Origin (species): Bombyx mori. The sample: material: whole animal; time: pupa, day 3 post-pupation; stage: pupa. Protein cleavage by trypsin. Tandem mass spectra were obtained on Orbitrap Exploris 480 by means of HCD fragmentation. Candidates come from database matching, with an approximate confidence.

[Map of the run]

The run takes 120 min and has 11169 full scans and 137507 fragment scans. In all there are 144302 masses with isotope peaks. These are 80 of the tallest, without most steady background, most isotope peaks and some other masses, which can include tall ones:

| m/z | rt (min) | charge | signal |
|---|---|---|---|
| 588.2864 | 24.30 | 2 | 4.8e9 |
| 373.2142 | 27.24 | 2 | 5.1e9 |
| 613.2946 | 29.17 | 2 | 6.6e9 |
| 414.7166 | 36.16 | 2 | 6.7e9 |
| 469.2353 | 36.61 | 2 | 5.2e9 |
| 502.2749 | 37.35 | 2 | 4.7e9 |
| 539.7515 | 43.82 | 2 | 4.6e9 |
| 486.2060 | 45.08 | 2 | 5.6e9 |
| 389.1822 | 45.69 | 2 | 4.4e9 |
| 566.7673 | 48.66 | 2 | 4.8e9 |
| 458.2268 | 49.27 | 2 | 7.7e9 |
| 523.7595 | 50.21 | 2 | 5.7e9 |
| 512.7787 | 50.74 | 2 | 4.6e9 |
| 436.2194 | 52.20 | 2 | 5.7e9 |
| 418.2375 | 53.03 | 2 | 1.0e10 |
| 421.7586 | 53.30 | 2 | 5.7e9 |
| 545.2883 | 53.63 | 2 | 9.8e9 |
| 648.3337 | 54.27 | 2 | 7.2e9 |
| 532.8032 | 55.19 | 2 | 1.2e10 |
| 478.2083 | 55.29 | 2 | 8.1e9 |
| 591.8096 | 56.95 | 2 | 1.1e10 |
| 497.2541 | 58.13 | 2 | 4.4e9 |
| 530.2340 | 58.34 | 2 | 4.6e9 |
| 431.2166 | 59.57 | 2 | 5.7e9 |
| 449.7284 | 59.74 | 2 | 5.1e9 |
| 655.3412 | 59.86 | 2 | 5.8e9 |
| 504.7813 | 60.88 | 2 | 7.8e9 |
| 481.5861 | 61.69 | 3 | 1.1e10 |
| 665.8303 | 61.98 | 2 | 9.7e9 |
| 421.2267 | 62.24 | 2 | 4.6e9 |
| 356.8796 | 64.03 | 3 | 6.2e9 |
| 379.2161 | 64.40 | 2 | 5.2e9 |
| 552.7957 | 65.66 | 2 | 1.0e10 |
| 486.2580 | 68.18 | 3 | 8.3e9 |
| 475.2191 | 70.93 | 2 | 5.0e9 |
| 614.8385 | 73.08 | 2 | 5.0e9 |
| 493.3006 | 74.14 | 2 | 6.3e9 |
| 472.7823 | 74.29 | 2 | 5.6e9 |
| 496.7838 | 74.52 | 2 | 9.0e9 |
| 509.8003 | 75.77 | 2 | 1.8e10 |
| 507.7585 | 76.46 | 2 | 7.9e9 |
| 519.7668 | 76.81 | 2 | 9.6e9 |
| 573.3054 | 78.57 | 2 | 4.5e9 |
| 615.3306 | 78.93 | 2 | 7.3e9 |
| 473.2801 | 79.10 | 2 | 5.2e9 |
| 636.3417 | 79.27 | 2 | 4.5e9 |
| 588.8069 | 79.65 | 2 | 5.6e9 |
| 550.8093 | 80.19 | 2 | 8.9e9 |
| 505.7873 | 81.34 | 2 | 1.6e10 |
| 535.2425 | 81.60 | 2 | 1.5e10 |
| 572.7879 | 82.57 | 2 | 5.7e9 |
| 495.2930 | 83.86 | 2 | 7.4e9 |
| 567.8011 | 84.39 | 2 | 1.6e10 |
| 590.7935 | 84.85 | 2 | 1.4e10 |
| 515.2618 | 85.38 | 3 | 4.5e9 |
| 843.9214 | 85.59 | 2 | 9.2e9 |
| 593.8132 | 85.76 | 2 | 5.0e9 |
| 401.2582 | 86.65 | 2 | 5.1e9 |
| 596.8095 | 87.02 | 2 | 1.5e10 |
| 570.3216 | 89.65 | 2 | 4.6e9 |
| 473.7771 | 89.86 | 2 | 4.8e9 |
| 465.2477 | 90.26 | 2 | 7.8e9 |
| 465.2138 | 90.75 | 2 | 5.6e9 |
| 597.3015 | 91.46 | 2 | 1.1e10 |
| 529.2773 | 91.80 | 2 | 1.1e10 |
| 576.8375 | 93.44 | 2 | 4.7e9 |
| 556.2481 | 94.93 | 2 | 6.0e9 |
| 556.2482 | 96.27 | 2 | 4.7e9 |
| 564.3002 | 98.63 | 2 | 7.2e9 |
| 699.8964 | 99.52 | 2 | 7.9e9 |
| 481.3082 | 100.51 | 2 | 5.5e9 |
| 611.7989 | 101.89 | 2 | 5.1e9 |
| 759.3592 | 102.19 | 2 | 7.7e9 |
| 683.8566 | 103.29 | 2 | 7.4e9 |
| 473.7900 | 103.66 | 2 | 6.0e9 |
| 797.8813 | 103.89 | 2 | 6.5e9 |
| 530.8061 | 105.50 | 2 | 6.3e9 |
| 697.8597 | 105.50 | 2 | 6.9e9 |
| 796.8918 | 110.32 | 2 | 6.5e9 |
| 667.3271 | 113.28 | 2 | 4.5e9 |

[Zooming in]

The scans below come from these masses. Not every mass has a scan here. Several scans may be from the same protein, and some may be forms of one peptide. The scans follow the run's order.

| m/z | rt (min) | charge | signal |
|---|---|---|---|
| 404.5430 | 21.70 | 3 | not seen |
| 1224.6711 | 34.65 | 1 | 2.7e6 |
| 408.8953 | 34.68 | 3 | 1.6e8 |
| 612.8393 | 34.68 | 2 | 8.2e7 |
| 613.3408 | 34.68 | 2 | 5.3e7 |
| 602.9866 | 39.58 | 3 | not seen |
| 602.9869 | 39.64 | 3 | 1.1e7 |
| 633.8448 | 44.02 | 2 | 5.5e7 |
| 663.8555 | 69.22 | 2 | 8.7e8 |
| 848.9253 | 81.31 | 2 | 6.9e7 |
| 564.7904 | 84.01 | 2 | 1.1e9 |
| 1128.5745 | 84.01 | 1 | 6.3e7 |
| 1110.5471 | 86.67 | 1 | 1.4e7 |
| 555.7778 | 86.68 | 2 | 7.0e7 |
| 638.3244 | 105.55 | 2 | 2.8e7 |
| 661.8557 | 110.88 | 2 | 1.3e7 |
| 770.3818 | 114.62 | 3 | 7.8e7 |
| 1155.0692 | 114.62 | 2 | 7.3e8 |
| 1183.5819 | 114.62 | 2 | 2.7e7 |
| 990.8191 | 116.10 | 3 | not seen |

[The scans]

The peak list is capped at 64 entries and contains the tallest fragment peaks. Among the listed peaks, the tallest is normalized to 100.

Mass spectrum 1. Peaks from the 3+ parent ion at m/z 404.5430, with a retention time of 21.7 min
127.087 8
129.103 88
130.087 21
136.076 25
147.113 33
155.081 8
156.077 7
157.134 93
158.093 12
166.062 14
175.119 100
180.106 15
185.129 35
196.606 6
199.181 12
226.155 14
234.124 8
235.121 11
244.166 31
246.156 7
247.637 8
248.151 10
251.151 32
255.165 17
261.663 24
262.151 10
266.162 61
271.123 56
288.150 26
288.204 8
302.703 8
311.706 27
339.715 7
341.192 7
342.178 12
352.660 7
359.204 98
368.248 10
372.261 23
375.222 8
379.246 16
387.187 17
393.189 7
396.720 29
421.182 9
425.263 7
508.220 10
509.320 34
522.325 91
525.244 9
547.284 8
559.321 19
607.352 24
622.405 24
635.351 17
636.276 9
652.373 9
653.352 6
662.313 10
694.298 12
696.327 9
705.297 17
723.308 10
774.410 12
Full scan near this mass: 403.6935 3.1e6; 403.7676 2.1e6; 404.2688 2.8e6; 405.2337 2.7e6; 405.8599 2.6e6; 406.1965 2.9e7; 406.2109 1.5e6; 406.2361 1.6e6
Peak assignments:
mz,ion
175.119,y1
262.151,y2
359.204,y3
180.106,y3(2+)
559.321,y5
774.410,y7
525.244,b5
158.093,y1-17
341.192,y3-18
342.178,y3-17
421.182,b4-17
508.220,b5-17
636.276,b6-17
723.308,b7-17
Plausible peptides:
- QATHSQSIPSR, high, 99%

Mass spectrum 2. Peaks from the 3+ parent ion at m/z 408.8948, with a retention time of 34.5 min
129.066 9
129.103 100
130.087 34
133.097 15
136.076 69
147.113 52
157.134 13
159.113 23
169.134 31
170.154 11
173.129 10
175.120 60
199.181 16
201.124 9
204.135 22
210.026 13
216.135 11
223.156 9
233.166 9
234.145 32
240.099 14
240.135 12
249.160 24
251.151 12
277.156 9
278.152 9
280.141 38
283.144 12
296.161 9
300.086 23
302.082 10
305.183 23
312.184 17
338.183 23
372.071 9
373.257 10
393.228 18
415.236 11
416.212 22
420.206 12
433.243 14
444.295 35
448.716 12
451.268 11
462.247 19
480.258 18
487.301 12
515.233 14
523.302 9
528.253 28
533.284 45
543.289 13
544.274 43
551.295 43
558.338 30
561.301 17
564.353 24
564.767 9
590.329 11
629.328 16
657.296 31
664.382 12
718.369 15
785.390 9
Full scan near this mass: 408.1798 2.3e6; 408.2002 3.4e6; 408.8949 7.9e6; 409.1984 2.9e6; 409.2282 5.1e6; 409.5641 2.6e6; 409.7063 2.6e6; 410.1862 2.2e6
Peak assignments:
mz,ion
147.113,y1
234.145,y2
305.183,y3
433.243,y4
561.301,y5
280.141,b3
393.228,b4
480.258,b5
551.295,b6
664.382,b7
129.103,y1-18
130.087,y1-17
216.135,y2-18
416.212,y4-17
543.289,y5-18
544.274,y5-17
462.247,b5-18
533.284,b6-18
523.302,a6
338.183,internal HIS
Plausible peptides:
- AAHISALQQASK, high, 99%

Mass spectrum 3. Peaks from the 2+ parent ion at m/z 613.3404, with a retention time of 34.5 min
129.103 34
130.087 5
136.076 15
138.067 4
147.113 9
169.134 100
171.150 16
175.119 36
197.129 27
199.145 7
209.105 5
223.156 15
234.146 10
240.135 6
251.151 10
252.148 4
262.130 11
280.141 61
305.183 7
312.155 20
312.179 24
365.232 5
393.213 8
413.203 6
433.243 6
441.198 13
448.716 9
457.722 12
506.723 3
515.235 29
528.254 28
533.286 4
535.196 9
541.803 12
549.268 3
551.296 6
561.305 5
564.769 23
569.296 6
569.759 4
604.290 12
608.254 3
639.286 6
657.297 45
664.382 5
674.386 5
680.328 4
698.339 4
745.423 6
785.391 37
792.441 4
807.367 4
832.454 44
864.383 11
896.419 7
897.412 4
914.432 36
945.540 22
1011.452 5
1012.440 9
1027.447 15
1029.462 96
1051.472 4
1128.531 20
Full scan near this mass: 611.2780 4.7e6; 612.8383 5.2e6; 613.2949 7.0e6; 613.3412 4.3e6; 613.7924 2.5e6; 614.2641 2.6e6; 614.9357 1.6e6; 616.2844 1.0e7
Peak assignments:
mz,ion
147.113,y1
234.146,y2
305.183,y3
433.243,y4
561.305,y5
674.386,y6
745.423,y7
832.454,y8
945.540,y9
541.803,y10(2+)
280.141,b3
551.296,b6
664.382,b7
792.441,b8
129.103,y1-18
130.087,y1-17
262.130,b3-18
533.286,b6-18
252.148,a3
Plausible peptides:
- AAHISALQQASK via the M+1 peak, high, 99%

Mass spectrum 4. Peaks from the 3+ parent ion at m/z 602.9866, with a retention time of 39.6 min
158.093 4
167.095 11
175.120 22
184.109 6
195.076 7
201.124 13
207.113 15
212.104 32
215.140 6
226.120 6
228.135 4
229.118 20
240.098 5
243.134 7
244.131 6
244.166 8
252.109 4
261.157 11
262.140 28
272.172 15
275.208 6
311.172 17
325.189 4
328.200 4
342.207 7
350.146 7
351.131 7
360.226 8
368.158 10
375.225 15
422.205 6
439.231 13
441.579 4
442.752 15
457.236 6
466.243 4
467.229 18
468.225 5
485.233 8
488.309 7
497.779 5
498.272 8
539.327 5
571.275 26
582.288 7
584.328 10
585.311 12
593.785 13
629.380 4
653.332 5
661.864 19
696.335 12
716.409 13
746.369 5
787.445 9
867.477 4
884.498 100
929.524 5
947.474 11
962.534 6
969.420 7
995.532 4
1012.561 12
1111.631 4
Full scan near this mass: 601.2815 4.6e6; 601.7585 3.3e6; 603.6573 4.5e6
Peak assignments:
mz,ion
175.120,y1
272.172,y2
629.380,y5
716.409,y6
787.445,y7
884.498,y8
442.752,y8(2+)
1012.561,y9
1111.631,y10
661.864,y12(2+)
212.104,b2
485.233,b5
582.288,b6
696.335,b7
158.093,y1-17
867.477,y8-17
995.532,y9-17
497.779,y9-18(2+)
498.272,y9-17(2+)
195.076,b2-17
368.158,b4-18
467.229,b5-18
184.109,a2
226.120,internal QP
228.135,internal VQ
311.172,internal VPN
325.189,internal VQP
439.231,internal PNVQ
Plausible peptides:
- NPSSVPNVQPASTQKPR, high, 99%

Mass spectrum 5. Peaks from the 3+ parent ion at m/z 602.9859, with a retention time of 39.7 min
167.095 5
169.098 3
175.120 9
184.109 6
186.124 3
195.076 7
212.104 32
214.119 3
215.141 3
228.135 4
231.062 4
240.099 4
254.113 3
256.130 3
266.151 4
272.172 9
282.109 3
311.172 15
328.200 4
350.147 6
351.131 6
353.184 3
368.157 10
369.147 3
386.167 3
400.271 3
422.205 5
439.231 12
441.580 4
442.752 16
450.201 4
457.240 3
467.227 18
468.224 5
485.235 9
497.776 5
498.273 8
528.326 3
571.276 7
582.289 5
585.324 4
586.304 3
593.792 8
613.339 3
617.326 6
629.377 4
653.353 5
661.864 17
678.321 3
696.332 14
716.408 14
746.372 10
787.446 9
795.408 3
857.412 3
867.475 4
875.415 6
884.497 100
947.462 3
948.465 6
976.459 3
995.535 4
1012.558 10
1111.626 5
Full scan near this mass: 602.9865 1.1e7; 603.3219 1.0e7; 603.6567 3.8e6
Same precursor as scan 4 and at about the same time. Recurring here: that scan's y5, y6, y7, y8, y8(2+), y9, y10 and y12(2+).
Peak assignments:
mz,ion
175.120,y1
272.172,y2
400.271,y3
528.326,y4
629.377,y5
716.408,y6
787.446,y7
884.497,y8
442.752,y8(2+)
1012.558,y9
1111.626,y10
613.339,y11(2+)
661.864,y12(2+)
212.104,b2
386.167,b4
485.235,b5
582.289,b6
696.332,b7
795.408,b8
867.475,y8-17
995.535,y9-17
497.776,y9-18(2+)
498.273,y9-17(2+)
653.353,y12-17(2+)
195.076,b2-17
282.109,b3-17
368.157,b4-18
467.227,b5-18
678.321,b7-18
184.109,a2
457.240,a5
169.098,internal PA
186.124,internal NV-28
214.119,internal NV
228.135,internal VQ
256.130,internal PAS
311.172,internal VPN
439.231,internal PNVQ
Plausible peptides:
- NPSSVPNVQPASTQKPR, high, 98%

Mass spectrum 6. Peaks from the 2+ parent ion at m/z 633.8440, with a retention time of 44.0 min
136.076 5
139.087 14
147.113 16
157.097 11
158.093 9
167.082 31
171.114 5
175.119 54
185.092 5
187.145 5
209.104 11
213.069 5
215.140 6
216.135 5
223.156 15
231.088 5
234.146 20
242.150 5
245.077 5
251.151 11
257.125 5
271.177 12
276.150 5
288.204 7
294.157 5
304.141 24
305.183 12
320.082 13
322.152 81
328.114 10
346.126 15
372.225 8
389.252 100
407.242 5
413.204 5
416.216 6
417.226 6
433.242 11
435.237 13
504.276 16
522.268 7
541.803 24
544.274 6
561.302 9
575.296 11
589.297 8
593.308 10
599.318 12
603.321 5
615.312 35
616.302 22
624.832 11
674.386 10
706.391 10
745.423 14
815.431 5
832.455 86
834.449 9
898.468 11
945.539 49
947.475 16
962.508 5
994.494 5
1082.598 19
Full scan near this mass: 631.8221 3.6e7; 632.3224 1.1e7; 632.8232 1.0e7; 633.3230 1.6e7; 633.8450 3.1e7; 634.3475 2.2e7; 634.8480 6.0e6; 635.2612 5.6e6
Relative to scan 2, this peptide measures about 42.01 Da heavier. Shared peaks include that scan's y1, y2, y3, y4 and y5. Shifted by that mass: that scan's b3 to 322.152, b4 to 435.237, b5 to 522.268, b6 to 593.308, b7 to 706.391.
Peak assignments:
mz,ion
147.113,y1
234.146,y2
305.183,y3
433.242,y4
561.302,y5
674.386,y6
745.423,y7
832.455,y8
945.539,y9
1082.598,y10
541.803,y10(2+)
185.092,b2
322.152,b3
435.237,b4
522.268,b5
593.308,b6
706.391,b7
834.449,b8
962.508,b9
216.135,y2-18
416.216,y4-17
544.274,y5-17
815.431,y8-17
167.082,b2-18
304.141,b3-18
417.226,b4-18
575.296,b6-18
157.097,a2
294.157,a3
407.242,a4
209.104,internal AH
223.156,internal HI-28
242.150,internal LQ
251.151,internal HI
257.125,internal QQ
Plausible peptides:
- (+42.01)-AAHISALQQASK, medium, 80%

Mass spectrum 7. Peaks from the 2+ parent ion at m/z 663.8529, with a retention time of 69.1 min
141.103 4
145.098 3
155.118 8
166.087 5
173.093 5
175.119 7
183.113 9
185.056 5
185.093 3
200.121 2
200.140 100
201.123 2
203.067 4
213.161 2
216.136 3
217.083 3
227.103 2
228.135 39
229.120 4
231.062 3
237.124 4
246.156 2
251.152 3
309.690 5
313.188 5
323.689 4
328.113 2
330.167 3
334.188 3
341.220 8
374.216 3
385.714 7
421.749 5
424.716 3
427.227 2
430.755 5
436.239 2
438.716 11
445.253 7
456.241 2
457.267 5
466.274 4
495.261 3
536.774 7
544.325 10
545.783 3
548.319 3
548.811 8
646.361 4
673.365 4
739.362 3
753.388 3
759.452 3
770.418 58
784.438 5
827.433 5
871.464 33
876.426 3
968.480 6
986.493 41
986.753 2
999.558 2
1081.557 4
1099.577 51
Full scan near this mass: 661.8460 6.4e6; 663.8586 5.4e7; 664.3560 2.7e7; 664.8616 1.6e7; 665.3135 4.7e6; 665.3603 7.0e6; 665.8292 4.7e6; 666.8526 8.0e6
Peak assignments:
mz,ion
175.119,y1
246.156,y2
374.216,y3
445.253,y4
544.325,y5
673.365,y6
770.418,y7
385.714,y7(2+)
871.464,y8
436.239,y8(2+)
986.493,y9
1099.577,y10
228.135,b2
341.220,b3
1081.557,b10
753.388,y7-17
427.227,y8-18(2+)
968.480,y9-18
200.140,a2
201.123,internal LD-28
217.083,internal DT
227.103,internal PE
229.120,internal LD
330.167,internal LDT
Plausible peptides:
- NILDTPEVAQAR, high, 99%

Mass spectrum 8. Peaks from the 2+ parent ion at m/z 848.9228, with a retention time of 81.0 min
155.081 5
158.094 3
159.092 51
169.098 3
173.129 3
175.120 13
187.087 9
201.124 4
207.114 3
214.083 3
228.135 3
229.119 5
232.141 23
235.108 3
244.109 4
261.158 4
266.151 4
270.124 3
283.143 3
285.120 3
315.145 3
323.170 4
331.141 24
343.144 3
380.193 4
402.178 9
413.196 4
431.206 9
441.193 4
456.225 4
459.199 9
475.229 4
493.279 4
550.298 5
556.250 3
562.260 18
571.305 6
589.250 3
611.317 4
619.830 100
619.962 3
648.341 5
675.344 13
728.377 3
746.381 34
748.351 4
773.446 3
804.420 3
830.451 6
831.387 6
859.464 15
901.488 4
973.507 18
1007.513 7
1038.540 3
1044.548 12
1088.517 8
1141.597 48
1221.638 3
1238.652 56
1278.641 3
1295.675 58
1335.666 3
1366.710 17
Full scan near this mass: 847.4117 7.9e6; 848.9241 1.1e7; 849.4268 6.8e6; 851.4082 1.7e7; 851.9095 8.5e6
Peak assignments:
mz,ion
175.120,y1
232.141,y2
475.229,y4
562.260,y5
675.344,y6
746.381,y7
859.464,y8
973.507,y9
1044.548,y10
1141.597,y11
571.305,y11(2+)
1238.652,y12
619.830,y12(2+)
1295.675,y13
648.341,y13(2+)
1366.710,y14
331.141,b3
402.178,b4
459.199,b5
556.250,b6
158.094,y1-17
728.377,y7-18
611.317,y12-17(2+)
1278.641,y13-17
441.193,b5-18
431.206,a5
155.081,internal GP
169.098,internal PA
173.129,internal LS-28
201.124,internal LS
228.135,internal NI
244.109,internal GW
266.151,internal PPA
283.143,internal PAN
315.145,internal GWA
323.170,internal AGPP
380.193,internal PPAN
493.279,internal PPANI
159.092,imm W
Plausible peptides:
- SGWAGPPANIALSQDGR, high, 99%

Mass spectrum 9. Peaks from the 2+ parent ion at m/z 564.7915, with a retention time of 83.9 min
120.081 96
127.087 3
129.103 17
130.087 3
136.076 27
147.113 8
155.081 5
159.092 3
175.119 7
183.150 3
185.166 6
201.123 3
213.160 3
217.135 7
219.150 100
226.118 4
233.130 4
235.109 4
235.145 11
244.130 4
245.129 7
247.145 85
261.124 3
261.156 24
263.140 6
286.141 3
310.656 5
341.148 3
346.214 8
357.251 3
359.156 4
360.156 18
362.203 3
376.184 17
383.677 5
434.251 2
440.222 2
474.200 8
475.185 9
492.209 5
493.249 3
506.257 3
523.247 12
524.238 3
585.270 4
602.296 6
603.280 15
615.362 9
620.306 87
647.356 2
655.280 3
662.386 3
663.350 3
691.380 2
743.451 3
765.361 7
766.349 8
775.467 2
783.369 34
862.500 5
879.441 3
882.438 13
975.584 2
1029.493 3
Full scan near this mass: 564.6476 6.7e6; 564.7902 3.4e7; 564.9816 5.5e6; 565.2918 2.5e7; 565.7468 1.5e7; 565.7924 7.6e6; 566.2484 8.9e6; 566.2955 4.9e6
Peak assignments:
mz,ion
147.113,y1
261.156,y2
376.184,y3
523.247,y4
620.306,y5
310.656,y5(2+)
783.369,y6
882.438,y7
247.145,b2
346.214,b3
129.103,y1-18
130.087,y1-17
244.130,y2-17
359.156,y3-17
602.296,y5-18
603.280,y5-17
765.361,y6-18
766.349,y6-17
383.677,y6-17(2+)
506.257,y8-18(2+)
219.150,a2
217.135,internal PF-28
233.130,internal YP-28
235.145,internal VY-28
245.129,internal PF
261.124,internal YP
263.140,internal VY
360.156,internal PFD
474.200,internal PFDN
120.081,imm F
136.076,imm Y
Plausible peptides:
- VFVYPFDNK, high, 99%

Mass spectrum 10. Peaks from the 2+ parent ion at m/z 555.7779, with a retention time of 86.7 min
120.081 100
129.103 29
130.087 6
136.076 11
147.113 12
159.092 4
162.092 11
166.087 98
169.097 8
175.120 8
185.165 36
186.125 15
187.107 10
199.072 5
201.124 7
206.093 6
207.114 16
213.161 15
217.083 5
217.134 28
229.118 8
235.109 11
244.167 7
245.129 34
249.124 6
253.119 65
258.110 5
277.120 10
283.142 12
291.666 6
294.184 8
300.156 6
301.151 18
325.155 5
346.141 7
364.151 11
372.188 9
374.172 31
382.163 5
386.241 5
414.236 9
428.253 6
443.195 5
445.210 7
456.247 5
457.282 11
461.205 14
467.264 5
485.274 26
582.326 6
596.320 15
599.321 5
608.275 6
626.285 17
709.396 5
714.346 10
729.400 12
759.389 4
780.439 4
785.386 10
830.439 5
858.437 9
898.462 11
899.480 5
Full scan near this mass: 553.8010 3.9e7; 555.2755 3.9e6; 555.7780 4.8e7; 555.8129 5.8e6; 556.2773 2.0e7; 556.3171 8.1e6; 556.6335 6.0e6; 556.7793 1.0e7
Peak assignments:
mz,ion
166.087,y1
253.119,y2
382.163,y3
626.285,y5
186.125,b2
301.151,b3
414.236,b4
485.274,b5
582.326,b6
291.666,b6(2+)
729.400,b7
858.437,b8
235.109,y2-18
364.151,y3-18
608.275,y5-18
169.097,b2-17
283.142,b3-18
467.264,b5-18
386.241,a4
457.282,a5
830.439,a8
199.072,internal ES-18
201.124,internal DL-28
217.083,internal ES
217.134,internal PF-28
229.118,internal DL
245.129,internal PF
249.124,internal FE-28
277.120,internal FE
300.156,internal DLA
374.172,internal PFE
428.253,internal KDLA
445.210,internal APFE
461.205,internal PFES
120.081,imm F
Plausible peptides:
- GKDLAPFESF, high, 99%

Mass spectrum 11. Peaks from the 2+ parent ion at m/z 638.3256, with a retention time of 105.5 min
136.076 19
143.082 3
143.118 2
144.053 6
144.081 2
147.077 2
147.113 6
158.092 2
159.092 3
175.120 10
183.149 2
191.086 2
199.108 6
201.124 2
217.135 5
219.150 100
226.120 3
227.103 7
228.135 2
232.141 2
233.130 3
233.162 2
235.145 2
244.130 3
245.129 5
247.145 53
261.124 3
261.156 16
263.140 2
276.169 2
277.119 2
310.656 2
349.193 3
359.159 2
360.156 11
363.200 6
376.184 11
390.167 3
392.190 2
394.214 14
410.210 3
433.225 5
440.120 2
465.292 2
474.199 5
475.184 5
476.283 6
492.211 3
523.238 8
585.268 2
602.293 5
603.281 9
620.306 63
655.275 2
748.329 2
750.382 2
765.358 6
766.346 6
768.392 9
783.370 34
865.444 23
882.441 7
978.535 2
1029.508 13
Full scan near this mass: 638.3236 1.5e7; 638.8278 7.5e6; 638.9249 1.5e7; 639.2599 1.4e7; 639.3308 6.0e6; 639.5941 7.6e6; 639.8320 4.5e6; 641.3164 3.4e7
Compared with scan 9, this peptide measures about 147.07 Da heavier. Shared peaks include that scan's y1, y2, y3, y5, y5(2+), y6 and y7. Shifted by that mass: that scan's b2 to 394.214 (b3 here).
Peak assignments:
mz,ion
147.113,y1
261.156,y2
376.184,y3
620.306,y5
310.656,y5(2+)
783.370,y6
392.190,y6(2+)
882.441,y7
1029.508,y8
247.145,b2
394.214,b3
244.130,y2-17
359.159,y3-17
602.293,y5-18
603.281,y5-17
765.358,y6-18
766.346,y6-17
219.150,a2
217.135,internal PF-28
233.130,internal YP-28
235.145,internal VY-28
245.129,internal PF
261.124,internal YP
263.140,internal VY
360.156,internal PFD
410.210,internal FVY
474.199,internal PFDN
136.076,imm Y
Plausible peptides:
- FVFVYPFDNK, high, 99%

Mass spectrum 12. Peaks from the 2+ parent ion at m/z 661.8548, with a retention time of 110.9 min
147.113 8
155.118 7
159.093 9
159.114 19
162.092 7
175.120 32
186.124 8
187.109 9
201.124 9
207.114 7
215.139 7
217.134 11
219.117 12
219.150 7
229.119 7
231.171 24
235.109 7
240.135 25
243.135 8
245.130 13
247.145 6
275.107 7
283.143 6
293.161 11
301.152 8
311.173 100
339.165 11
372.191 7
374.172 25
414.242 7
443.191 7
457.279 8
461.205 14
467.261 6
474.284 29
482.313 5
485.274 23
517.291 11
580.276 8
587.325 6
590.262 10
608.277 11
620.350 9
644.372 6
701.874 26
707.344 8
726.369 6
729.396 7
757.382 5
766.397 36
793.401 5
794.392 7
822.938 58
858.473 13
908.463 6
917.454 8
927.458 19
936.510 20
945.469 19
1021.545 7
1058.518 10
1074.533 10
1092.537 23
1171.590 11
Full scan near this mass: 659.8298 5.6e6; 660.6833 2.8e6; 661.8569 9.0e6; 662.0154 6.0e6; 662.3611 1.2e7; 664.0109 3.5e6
Compared with scan 10, this peptide measures about 212.15 Da heavier. Shared peaks include scan 10's b2, b3, b4, b5 and b7.
Peak assignments:
mz,ion
231.171,y2
186.124,b2
301.152,b3
414.242,b4
485.274,b5
729.396,b7
945.469,b9
1092.537,b10
283.143,b3-18
467.261,b5-18
927.458,b9-18
1074.533,b10-18
457.279,a5
Plausible peptides:
- GKDLAPFESFVL, high, 99%

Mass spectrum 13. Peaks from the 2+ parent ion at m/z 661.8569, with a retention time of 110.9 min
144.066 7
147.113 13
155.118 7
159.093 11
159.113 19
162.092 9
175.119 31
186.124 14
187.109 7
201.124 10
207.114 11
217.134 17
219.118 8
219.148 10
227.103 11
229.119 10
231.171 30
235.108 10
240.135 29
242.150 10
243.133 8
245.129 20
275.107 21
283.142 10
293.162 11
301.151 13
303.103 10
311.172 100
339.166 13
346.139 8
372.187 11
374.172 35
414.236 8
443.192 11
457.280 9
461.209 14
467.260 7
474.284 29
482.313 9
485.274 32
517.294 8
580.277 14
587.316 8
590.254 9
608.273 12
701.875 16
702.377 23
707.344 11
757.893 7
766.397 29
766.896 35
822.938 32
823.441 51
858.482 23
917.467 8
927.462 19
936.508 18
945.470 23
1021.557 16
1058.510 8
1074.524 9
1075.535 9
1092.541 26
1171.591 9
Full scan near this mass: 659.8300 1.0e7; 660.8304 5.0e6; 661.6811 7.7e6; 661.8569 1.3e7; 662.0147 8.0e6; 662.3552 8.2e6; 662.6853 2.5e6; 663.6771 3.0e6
The same precursor as scan 12 and at about the same time. Recurring here: that scan's b2, b3, b4, b5, b9, b10 and y2.
Peak assignments:
mz,ion
231.171,y2
186.124,b2
301.151,b3
414.236,b4
485.274,b5
945.470,b9
1092.541,b10
283.142,b3-18
467.260,b5-18
927.462,b9-18
1074.524,b10-18
457.280,a5
1075.535,b10-18 iso1
Plausible peptides:
- GKDLAPFESFVL, high, 99%

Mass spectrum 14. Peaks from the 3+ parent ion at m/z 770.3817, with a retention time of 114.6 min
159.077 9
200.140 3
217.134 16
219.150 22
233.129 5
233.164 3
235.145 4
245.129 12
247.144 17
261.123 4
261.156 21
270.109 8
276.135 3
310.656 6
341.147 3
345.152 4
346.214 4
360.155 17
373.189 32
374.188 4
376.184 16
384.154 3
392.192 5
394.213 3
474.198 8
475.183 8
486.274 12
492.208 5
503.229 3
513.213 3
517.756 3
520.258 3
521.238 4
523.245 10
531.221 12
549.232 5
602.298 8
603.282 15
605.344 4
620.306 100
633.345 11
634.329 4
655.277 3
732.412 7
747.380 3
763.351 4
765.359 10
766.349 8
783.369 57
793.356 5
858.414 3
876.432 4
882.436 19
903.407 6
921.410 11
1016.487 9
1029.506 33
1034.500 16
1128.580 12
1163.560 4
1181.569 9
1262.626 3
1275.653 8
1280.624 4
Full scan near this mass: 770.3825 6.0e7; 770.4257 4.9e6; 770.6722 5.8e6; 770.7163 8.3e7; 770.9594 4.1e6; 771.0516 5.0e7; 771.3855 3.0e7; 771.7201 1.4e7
Against scan 11, this peptide measures about 1033.49 Da heavier. Recurring here: that scan's y2, y3, y5, y5(2+), y6, y6(2+), y7 and y8. Moved by the same mass: scan 11's b2 to 1280.624 (b12 here).
Peak assignments:
mz,ion
261.156,y2
376.184,y3
523.245,y4
620.306,y5
310.656,y5(2+)
783.369,y6
392.192,y6(2+)
882.436,y7
1029.506,y8
1128.580,y9
1275.653,y10
159.077,b2
549.232,b6
793.356,b8
921.410,b9
1034.500,b10
1181.569,b11
1280.624,b12
602.298,y5-18
603.282,y5-17
765.359,y6-18
766.349,y6-17
270.109,b3-18
384.154,b5-18
531.221,b6-18
903.407,b9-18
1016.487,b10-18
1163.560,b11-18
1262.626,b12-18
521.238,a6
217.134,internal FP-28
219.150,internal FV-28
233.129,internal YP-28
245.129,internal FP
247.144,internal FV
261.123,internal YP
276.135,internal FQ
346.214,internal VFV
360.155,internal PFD
373.189,internal PFQ
394.213,internal FVF
474.198,internal PFDN
486.274,internal PFQL
520.258,internal FPFQ
633.345,internal PFQLF
732.412,internal PFQLFV
Plausible peptides:
- GTEGGFPFQLFVFVYPFDNK, high, 98%

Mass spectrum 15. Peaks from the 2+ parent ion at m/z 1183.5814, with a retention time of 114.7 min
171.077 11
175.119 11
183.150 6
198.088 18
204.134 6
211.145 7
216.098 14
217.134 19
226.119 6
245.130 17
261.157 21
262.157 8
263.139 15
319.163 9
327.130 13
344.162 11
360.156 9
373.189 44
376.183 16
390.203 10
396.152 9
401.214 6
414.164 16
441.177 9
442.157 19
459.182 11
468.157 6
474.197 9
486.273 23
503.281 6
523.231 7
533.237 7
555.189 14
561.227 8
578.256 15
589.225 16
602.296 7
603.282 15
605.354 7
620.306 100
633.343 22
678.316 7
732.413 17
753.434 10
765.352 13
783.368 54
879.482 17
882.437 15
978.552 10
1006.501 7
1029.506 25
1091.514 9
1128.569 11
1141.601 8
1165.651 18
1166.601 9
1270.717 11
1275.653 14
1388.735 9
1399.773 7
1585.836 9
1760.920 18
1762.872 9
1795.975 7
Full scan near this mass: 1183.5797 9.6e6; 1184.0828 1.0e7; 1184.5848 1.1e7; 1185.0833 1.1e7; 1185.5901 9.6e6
Against scan 14, this peptide measures about 57.02 Da heavier. Shared peaks include scan 14's y2, y3, y5, y6, y7, y8, y9 and y10. Shifted by that mass: that scan's b2 to 216.098, b10 to 1091.514.
Peak assignments:
mz,ion
261.157,y2
376.183,y3
620.306,y5
783.368,y6
882.437,y7
1029.506,y8
1128.569,y9
1275.653,y10
1388.735,y11
1760.920,y14
216.098,b2
459.182,b5
1091.514,b10
602.296,y5-18
603.282,y5-17
765.352,y6-18
198.088,b2-18
327.130,b3-18
441.177,b5-18
217.134,internal FP-28
245.130,internal FP
263.139,internal VY
360.156,internal PFD
373.189,internal PFQ
474.197,internal PFDN
486.273,internal PFQL
633.343,internal PFQLF
732.413,internal PFQLFV
Plausible peptides:
- (+57.02)-GTEGGFPFQLFVFVYPFDNK, low, 55%

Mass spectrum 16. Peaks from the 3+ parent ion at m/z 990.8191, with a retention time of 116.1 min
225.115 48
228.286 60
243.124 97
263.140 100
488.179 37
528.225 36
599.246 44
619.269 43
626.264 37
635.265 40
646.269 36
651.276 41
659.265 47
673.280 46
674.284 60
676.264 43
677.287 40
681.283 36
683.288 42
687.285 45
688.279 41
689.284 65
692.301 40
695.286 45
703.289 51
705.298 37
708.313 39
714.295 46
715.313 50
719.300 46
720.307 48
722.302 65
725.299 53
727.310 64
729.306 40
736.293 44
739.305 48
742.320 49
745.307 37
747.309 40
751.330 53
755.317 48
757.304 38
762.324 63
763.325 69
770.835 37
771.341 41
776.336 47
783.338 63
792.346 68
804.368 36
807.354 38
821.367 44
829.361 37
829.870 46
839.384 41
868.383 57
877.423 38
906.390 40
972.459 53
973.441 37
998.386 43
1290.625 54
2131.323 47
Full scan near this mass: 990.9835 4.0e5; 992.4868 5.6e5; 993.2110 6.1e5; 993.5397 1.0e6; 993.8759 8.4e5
Peak assignments: none made
Plausible peptides: unidentified

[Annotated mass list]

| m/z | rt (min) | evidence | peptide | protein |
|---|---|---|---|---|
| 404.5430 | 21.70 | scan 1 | QATHSQSIPSR | Eukaryotic translation initiation factor 4E-binding protein 2 (Q1HQ08) |
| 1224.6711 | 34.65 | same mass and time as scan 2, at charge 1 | AAHISALQQASK | PCP |
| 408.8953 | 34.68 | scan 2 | AAHISALQQASK | PCP |
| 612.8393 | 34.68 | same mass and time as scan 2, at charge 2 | AAHISALQQASK | PCP |
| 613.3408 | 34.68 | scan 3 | AAHISALQQASK via the M+1 peak | PCP |
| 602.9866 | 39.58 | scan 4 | NPSSVPNVQPASTQKPR | Eukaryotic translation initiation factor 4E-binding protein 2 (Q1HQ08) |
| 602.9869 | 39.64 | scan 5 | NPSSVPNVQPASTQKPR | Eukaryotic translation initiation factor 4E-binding protein 2 (Q1HQ08) |
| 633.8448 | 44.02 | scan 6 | (+42.01)-AAHISALQQASK (uncertain) | PCP, if the peptide is right |
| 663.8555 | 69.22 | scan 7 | NILDTPEVAQAR | PCP |
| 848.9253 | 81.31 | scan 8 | SGWAGPPANIALSQDGR | PCP |
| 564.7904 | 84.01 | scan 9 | VFVYPFDNK | SP2 |
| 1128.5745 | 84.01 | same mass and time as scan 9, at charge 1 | VFVYPFDNK | SP2 |
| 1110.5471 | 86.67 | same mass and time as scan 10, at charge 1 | GKDLAPFESF | SP2 |
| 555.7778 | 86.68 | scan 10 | GKDLAPFESF | SP2 |
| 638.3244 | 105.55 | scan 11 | FVFVYPFDNK | SP2 |
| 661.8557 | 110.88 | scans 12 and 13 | GKDLAPFESFVL | SP2 |
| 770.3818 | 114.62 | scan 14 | GTEGGFPFQLFVFVYPFDNK | SP2 |
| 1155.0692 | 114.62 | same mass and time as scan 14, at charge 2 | GTEGGFPFQLFVFVYPFDNK | SP2 |
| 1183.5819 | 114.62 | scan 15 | (+57.02)-GTEGGFPFQLFVFVYPFDNK (uncertain) | SP2, if the peptide is right |
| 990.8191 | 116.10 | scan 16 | no label | - |

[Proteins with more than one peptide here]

- Scans 1, 4 and 5: 2 peptides of Eukaryotic translation initiation factor 4E-binding protein 2 (732945, Q1HQ08). These scans cover residues 9-19 and 82-98 of its 115 residues.
- Scans 2, 3, 7 and 8: 3 peptides of Pupal cuticle protein (PCP, P42852). These scans cover residues 19-59 of its 253 residues. Scan 6 may belong here too.
- Scans 9, 10, 11, 12, 13 and 14: 5 peptides of Sex-specific storage-protein 2 (SP2, P20613). These scans cover residues 615-646 of its 704 residues. Scan 15 may belong here too.